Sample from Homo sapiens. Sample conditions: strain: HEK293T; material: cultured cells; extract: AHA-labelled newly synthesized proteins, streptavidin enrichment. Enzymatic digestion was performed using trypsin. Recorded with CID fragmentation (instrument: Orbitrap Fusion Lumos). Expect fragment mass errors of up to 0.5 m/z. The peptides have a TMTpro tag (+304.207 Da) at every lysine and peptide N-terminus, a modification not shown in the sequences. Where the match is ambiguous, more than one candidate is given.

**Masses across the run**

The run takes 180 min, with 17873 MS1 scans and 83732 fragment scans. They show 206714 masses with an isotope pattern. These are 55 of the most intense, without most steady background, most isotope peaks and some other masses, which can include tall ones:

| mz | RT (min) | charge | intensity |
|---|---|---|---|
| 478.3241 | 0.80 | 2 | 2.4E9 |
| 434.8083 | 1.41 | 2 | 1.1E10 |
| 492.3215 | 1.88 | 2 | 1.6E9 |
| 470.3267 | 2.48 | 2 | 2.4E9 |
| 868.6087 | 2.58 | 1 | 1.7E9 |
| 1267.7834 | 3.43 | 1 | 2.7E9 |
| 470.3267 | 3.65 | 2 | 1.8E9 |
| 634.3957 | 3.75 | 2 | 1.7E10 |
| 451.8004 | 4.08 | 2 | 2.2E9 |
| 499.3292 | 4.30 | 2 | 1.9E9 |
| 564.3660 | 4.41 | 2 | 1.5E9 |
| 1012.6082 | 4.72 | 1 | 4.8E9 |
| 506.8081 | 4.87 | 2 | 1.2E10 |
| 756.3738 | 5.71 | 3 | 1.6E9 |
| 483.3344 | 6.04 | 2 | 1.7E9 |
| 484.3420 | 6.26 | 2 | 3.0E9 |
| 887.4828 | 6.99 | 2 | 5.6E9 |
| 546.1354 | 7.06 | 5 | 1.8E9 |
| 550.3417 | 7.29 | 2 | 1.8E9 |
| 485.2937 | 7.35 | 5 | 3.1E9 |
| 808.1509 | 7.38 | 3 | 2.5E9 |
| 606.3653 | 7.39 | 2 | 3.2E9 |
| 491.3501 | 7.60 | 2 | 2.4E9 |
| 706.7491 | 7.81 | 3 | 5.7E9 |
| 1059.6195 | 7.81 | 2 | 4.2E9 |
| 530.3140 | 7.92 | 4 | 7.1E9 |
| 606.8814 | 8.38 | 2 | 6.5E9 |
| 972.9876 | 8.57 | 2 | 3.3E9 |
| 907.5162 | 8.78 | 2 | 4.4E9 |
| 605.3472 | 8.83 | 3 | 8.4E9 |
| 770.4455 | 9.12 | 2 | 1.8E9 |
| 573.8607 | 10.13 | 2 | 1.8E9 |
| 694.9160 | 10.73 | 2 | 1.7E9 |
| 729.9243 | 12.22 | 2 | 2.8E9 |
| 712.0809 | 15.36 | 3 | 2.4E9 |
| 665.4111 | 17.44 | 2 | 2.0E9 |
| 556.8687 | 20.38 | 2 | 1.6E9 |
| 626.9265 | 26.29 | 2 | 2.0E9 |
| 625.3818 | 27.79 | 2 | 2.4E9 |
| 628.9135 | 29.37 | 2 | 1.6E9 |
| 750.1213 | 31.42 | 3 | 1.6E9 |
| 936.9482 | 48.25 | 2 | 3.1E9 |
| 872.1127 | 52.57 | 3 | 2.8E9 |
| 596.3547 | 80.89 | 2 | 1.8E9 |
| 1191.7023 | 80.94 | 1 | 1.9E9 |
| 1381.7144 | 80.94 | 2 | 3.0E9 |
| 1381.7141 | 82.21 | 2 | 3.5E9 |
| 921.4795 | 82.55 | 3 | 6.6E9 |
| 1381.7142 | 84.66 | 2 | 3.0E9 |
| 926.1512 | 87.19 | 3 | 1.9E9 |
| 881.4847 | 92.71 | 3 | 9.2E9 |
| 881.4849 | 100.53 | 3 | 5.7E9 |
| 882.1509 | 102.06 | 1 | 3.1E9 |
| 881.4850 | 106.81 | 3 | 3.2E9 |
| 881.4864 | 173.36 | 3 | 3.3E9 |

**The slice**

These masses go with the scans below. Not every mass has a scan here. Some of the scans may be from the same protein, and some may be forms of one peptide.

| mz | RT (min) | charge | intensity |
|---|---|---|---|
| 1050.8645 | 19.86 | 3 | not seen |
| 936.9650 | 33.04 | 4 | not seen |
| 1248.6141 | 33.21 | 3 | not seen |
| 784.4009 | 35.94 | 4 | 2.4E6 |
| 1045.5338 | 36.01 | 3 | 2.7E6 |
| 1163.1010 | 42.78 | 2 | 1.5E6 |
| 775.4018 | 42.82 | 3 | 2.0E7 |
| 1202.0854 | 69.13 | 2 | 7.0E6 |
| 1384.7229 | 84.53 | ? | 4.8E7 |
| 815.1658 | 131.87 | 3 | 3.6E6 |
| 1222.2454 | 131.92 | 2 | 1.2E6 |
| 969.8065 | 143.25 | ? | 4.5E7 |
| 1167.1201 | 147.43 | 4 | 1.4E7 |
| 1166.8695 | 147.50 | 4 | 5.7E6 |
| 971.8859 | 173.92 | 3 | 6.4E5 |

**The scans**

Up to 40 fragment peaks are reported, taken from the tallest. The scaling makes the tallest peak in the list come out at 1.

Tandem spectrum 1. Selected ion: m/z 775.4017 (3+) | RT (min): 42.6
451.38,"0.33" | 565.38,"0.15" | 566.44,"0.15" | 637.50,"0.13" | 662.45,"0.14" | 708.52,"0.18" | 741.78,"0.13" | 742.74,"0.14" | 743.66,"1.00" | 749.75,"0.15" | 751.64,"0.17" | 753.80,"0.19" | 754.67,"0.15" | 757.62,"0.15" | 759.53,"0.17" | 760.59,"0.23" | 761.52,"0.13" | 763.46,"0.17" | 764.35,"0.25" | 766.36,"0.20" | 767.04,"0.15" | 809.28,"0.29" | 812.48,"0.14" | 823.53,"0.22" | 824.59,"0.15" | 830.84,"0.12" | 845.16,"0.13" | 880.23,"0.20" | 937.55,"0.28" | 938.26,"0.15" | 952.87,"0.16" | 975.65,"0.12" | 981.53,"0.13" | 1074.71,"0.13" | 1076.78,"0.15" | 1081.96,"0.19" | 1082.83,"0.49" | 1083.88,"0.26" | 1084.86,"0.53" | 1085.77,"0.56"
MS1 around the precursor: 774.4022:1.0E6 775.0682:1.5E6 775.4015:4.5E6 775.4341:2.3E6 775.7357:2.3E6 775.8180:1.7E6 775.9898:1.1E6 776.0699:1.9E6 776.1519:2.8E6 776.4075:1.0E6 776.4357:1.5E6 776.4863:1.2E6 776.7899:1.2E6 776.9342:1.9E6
Interpreted peaks:
  451.38 y1
  637.50 y3
  708.52 y4
  823.53 y5
  1074.71 y7
  812.48 b5
  975.65 b6
  751.64 b10^2+
  809.28 b11^2+
  937.55 b14^2+
  566.44 y2 or b3
  880.23 y12^2+ or b13^2+
  824.59 y5 13C
Suggested sequence: GFGFVYFQNHDAADK
Confidence: 99%

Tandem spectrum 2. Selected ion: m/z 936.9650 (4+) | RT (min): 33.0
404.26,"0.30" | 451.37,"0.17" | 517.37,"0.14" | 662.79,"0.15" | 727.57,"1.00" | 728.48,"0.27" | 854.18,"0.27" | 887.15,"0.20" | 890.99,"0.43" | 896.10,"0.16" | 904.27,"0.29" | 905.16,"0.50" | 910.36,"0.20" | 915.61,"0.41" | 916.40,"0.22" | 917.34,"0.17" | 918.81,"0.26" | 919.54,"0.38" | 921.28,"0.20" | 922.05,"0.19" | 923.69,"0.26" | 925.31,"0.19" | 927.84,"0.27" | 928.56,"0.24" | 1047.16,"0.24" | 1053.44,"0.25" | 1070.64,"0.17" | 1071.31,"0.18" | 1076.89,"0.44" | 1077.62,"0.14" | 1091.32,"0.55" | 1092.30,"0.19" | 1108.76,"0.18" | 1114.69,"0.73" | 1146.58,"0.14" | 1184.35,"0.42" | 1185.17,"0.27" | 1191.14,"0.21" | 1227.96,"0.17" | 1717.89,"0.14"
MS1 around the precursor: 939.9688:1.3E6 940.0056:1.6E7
Interpreted peaks:
  404.26 y3
  517.37 y4
  662.79 b6^2+
  727.57 b7^2+
  854.18 b10^2+
  918.81 b11^2+
  1091.32 b14^2+
  1184.35 b15^2+
  1227.96 b16^2+
Suggested sequence: EIEESKEPGVEDTEWSNTQTEEAIQTR picked at isotope +1
Confidence: 75%
Other candidates: EIEESKEPGVEDTEWSNTQ(deam)TEEAIQTR [5%]

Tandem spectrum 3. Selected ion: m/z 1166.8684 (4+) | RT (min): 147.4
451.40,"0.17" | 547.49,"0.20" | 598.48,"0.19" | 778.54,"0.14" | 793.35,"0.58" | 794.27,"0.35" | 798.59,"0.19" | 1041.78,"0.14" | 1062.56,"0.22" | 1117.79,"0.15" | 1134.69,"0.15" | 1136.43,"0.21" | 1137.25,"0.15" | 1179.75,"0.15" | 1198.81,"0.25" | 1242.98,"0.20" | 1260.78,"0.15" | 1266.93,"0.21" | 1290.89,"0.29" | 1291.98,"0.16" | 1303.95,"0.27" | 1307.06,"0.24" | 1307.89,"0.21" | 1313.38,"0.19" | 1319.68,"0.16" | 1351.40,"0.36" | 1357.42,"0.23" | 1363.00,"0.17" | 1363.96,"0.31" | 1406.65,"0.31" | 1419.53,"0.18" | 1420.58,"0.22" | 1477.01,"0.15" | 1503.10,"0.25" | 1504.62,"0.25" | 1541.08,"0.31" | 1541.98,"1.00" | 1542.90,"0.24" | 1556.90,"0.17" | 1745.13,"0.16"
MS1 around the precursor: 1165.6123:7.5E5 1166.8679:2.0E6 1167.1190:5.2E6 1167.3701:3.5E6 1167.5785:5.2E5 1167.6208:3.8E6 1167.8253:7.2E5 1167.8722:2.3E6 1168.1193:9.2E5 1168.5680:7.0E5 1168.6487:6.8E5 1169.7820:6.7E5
Interpreted peaks:
  451.40 y1
  598.48 y2
  798.59 y4
  1041.78 y7
  1134.69 y28^3+
  793.35 b6
  547.49 b9^2+
  1419.53 b25^2+
  1541.08 b27^2+
  1260.78 y9-NH3
  1363.00 y22^2+ or b24^2+
  794.27 b6 13C
Suggested sequence: SGSAADTQAVADAVTYQLGFHSIELNEPPLVHTAASLFK
Confidence: 60%

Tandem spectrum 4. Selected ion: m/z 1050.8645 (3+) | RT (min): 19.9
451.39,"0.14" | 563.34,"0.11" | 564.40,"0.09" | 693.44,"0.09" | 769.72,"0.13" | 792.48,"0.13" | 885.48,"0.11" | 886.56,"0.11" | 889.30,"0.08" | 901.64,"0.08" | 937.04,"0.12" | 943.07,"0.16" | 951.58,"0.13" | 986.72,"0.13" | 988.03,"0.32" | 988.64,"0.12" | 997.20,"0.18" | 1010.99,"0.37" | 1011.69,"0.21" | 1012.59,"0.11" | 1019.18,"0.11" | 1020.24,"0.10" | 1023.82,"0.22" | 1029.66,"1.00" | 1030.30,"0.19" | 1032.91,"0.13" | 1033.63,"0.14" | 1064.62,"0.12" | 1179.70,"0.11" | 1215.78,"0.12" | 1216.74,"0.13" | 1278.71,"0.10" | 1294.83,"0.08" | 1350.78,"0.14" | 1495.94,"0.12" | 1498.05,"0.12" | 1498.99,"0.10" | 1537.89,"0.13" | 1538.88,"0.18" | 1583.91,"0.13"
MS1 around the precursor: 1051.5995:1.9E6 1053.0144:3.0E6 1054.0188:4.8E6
Interpreted peaks:
  451.39 y1
  693.44 y3
  1064.62 y7
  1179.70 y8
  1278.71 y9
  1583.91 y12
  901.64 b15^2+
  937.04 b16^2+
  986.72 b17^2+
  1350.78 b24^2+
  792.48 y4 or y12^2+
Suggested sequence: SNVEEADAAM(ox)AASPHAVDGNTVELK
Confidence: 80%
Other candidates: SNVEEADAAMAASPH(ox)AVDGNTVELK [5%]

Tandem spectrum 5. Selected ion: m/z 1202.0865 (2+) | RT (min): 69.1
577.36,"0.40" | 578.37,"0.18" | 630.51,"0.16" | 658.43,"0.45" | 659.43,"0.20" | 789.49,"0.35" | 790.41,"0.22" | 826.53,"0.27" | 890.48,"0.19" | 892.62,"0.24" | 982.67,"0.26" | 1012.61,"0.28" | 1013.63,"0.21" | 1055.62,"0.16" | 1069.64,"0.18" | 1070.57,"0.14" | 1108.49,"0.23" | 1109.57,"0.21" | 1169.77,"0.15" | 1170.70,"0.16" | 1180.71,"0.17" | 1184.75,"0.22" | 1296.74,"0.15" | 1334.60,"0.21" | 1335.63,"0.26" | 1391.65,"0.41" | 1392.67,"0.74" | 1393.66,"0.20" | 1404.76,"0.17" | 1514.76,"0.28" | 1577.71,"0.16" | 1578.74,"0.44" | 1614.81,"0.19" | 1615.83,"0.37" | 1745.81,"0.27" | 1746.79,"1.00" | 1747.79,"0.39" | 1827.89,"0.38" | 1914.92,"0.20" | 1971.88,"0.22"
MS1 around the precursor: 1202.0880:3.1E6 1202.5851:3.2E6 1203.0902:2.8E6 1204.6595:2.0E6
Interpreted peaks:
  577.36 y4
  789.49 y6
  890.48 y7
  1108.49 y9
  1334.60 y11
  1391.65 y12
  1577.71 y13
  1745.81 y15
  658.43 b5
  826.53 b7
  1012.61 b8
  1069.64 b9
  1614.81 b14
  630.51 a5
  578.37 y4 13C
  659.43 b5 13C
  790.41 y6 13C
  1013.63 b8 13C
  1070.57 b9 13C
Suggested sequence: GAGPAPAWGPEAFTPDWESR
Confidence: 90%

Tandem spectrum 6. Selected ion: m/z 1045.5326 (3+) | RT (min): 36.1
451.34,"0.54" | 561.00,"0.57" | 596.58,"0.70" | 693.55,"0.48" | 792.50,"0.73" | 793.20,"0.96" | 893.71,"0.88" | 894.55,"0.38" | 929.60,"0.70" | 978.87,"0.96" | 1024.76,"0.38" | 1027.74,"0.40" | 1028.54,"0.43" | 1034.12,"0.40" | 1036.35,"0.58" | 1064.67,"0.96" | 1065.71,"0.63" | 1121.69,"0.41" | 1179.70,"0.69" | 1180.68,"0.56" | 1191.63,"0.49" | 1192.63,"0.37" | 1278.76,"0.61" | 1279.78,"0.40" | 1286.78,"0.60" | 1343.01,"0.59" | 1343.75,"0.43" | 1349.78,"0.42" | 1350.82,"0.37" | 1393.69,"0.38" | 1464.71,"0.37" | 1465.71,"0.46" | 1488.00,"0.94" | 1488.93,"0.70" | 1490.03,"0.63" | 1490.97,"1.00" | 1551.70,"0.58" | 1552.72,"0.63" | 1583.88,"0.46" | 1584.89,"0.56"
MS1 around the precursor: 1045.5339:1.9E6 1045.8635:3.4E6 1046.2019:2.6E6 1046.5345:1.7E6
Interpreted peaks:
  451.34 y1
  693.55 y3
  792.50 y4
  1064.67 y7
  1179.70 y8
  1278.76 y9
  1349.78 y10
  1583.88 y12
  1191.63 b9
  1393.69 b11
  1464.71 b12
  1551.70 b13
  978.87 b17^2+
  1036.35 b18^2+
  1121.69 b20^2+
  1343.01 b24^2+
  893.71 b15^2+ or y5
  1065.71 y7 13C
  1180.68 y8 13C
  1192.63 b9 13C
  1279.78 y9 13C
  1350.82 y10 13C
  1552.72 b13 13C
  1584.89 y12 13C
Suggested sequence: SNVEEADAAMAASPHAVDGNTVELK
Confidence: 99%

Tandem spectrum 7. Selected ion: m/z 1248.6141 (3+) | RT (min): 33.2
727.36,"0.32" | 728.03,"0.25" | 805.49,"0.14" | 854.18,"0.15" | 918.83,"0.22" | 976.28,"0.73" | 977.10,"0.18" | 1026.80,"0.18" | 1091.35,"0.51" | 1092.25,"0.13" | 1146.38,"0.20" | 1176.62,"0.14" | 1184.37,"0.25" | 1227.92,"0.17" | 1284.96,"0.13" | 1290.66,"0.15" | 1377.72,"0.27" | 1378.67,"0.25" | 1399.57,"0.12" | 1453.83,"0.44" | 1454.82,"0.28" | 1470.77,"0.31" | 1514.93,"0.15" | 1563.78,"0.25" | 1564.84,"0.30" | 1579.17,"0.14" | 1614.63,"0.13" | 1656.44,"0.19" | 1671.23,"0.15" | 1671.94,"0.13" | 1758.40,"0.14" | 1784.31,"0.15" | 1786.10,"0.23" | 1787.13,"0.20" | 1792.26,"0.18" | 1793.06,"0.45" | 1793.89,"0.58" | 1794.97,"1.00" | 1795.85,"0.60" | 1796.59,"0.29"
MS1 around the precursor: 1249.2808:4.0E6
Interpreted peaks:
  1176.62 y10
  1290.66 y11
  1377.72 y12
  1563.78 y13
  1793.89 y15
  1146.38 y20^2+
  805.49 b4
  1453.83 b7
  727.36 b7^2+
  854.18 b10^2+
  918.83 b11^2+
  976.28 b12^2+
  1026.80 b13^2+
  1091.35 b14^2+
  1184.37 b15^2+
  1227.92 b16^2+
  1284.96 b17^2+
  1399.57 b19^2+
  1579.17 b22^2+
  1614.63 b23^2+
  1671.23 b24^2+
  1378.67 y12 13C
  1454.82 b7 13C
Suggested sequence: EIEESKEPGVEDTEWSNTQTEEAIQTR
Confidence: 99%

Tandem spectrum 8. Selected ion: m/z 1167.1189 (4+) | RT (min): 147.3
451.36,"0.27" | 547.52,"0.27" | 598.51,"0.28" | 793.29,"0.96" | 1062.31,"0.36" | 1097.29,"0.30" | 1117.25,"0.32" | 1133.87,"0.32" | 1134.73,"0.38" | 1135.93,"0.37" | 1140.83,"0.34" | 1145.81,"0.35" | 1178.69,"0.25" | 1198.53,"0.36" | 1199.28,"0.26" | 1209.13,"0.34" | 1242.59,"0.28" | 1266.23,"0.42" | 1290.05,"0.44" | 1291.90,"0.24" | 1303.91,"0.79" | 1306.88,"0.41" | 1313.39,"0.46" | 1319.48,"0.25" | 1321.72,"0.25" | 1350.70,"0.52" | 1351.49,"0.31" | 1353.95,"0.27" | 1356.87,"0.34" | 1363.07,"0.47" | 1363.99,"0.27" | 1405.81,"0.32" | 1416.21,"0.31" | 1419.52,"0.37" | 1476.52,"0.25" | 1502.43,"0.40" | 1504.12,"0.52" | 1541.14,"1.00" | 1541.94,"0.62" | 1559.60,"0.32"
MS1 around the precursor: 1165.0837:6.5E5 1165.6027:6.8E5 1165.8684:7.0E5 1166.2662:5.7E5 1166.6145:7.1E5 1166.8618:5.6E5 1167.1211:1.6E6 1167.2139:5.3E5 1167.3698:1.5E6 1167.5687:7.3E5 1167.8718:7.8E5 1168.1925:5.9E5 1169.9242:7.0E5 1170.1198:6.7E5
Interpreted peaks:
  451.36 y1
  598.51 y2
  1178.69 y8
  1306.88 y21^2+
  1559.60 y25^2+
  1291.90 y33^3+
  547.52 b9^2+
  1198.53 b21^2+
  1419.52 b25^2+
  1476.52 b26^2+
  1541.14 b27^2+
  1209.13 b32^3+
  1242.59 b33^3+
  1319.48 b36^3+
  1356.87 b37^3+
  1405.81 b38^3+
  793.29 b6 or y12^2+
  1353.95 y35^3+ or b24-H2O^2+
  1363.07 b24^2+ or y22^2+
Suggested sequence: SGSAADTQAVADAVTYQLGFHSIELN(deam)EPPLVHTAASLFK
Confidence: 25%
Other candidates: SGSAADTQAVADAVTYQLGFHSIELNEPPLVHTAASLFK picked at isotope +1 [20%]; SGSAADTQAVADAVTYQ(deam)LGFHSIELNEPPLVHTAASLFK [15%]; SGSAADTQ(deam)AVADAVTYQLGFHSIELNEPPLVHTAASLFK [10%]

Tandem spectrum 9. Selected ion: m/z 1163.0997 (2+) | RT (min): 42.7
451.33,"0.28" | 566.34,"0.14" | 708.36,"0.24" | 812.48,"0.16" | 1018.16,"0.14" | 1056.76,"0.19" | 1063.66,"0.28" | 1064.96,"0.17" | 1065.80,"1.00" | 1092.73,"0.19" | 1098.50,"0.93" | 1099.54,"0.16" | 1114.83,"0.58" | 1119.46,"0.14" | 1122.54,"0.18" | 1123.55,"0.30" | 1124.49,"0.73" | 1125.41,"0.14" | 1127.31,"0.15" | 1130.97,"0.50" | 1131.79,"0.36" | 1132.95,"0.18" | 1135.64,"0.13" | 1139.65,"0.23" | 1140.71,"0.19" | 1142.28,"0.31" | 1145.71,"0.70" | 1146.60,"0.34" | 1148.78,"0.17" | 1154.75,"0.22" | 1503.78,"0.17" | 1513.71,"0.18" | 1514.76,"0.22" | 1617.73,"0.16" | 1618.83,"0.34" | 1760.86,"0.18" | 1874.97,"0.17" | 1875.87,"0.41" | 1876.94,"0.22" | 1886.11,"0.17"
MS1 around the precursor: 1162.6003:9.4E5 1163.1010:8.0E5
Interpreted peaks:
  451.33 y1
  708.36 y4
  1513.71 y10
  812.48 b5
  1122.54 b7
  1617.73 b11
  1874.97 b14
  566.34 y2 or b3
Suggested sequence: GFGFVYFQ(deam)NHDAADK
Confidence: 35%
Other candidates: GFGFVYFQN(deam)HDAADK [10%]

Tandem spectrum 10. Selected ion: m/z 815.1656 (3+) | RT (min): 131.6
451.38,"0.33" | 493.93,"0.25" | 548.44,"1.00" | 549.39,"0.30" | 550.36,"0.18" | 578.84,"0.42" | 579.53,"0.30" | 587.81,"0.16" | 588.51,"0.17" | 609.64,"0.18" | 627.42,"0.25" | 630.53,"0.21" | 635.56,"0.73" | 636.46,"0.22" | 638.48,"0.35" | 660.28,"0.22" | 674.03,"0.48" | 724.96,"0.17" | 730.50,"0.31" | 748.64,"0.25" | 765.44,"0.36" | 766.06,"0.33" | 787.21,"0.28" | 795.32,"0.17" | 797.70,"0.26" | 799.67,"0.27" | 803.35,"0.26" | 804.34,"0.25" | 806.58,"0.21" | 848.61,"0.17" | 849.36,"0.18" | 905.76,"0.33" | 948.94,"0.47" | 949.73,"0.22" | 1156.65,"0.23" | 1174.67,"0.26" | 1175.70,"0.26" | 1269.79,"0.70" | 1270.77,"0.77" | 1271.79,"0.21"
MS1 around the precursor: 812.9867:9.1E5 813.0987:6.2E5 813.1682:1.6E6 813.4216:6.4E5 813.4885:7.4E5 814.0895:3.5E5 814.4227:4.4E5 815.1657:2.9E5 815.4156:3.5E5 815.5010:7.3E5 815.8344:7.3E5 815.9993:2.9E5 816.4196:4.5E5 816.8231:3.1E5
Interpreted peaks:
  451.38 y1
  548.44 y2
  748.64 y4
  1174.67 y8
  587.81 y8^2+
  660.28 b4
  493.93 b7^2+
  578.84 b9^2+
  1269.79 b10
  848.61 b14^2+
  948.94 b16^2+
  635.56 y3 or b10^2+
  1156.65 b9 or y8-H2O
  549.39 y2 13C
Suggested sequence: INAGLNVIGIPSEIISPK
Confidence: 90%

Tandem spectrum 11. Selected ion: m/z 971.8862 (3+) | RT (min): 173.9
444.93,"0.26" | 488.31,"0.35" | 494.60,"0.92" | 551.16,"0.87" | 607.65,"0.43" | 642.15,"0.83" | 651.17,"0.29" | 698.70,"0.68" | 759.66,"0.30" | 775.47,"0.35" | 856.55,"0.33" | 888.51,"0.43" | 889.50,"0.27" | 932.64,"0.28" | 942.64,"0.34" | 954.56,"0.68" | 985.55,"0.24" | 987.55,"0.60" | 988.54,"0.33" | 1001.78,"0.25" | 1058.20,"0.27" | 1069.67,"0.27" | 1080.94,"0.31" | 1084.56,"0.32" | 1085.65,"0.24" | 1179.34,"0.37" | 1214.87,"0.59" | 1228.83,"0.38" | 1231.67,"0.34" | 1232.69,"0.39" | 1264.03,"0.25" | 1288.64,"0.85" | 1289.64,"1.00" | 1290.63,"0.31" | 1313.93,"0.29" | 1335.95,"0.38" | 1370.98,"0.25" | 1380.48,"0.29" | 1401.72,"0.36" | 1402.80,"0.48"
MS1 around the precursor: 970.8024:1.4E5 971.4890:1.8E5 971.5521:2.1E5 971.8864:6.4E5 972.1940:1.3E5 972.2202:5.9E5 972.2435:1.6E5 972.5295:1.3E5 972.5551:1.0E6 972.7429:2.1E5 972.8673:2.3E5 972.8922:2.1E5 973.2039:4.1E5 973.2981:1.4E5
Interpreted peaks:
  856.55 y7
  985.55 y8
  1084.56 y9
  1231.67 y10
  1288.64 y11
  1401.72 y12
  775.47 b4
  888.51 b5
  444.93 b5^2+
  987.55 b6
  651.17 b9^2+
  1264.03 b20^2+
  889.50 b5 13C
  988.54 b6 13C
  1085.65 y9 13C
Suggested sequence: EEPDLVLLSLVLGFVEHFLAVNR
Confidence: 90%

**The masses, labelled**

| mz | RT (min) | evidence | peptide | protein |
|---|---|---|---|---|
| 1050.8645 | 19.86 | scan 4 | SNVEEADAAM(ox)AASPHAVDGNTVELK (site uncertain) | HNRNPA0 |
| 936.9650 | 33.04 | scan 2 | EIEESKEPGVEDTEWSNTQTEEAIQTR picked at isotope +1 (uncertain) | VRK1 |
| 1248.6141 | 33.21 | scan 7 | EIEESKEPGVEDTEWSNTQTEEAIQTR | VRK1 |
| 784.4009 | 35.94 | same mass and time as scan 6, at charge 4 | SNVEEADAAMAASPHAVDGNTVELK | HNRNPA0 |
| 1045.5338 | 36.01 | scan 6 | SNVEEADAAMAASPHAVDGNTVELK | HNRNPA0 |
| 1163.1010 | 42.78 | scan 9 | GFGFVYFQ(deam)NHDAADK (only a guess) | HNRNPA0, if the peptide is right |
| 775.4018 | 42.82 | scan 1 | GFGFVYFQNHDAADK | HNRNPA0 |
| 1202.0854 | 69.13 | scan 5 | GAGPAPAWGPEAFTPDWESR | PSMB6 |
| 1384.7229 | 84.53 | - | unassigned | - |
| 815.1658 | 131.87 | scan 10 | INAGLNVIGIPSEIISPK | PDPR |
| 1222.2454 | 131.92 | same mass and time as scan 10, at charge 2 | INAGLNVIGIPSEIISPK | PDPR |
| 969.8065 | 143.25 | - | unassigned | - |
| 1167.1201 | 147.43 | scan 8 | SGSAADTQAVADAVTYQLGFHSIELN(deam)EPPLVHTAASLFK (only a guess) | PSMB6, if the peptide is right |
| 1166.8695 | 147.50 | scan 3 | SGSAADTQAVADAVTYQLGFHSIELNEPPLVHTAASLFK (uncertain) | PSMB6, if the peptide is right |
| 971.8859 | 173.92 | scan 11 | EEPDLVLLSLVLGFVEHFLAVNR | MEN1 |

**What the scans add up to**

- Scans 1, 4 and 6: 2 peptides of Heterogeneous nuclear ribonucleoprotein A0 (HNRNPA0, Q13151). These scans cover residues 56-80 and 140-154 of its 305 residues. Scan 9 may belong here too.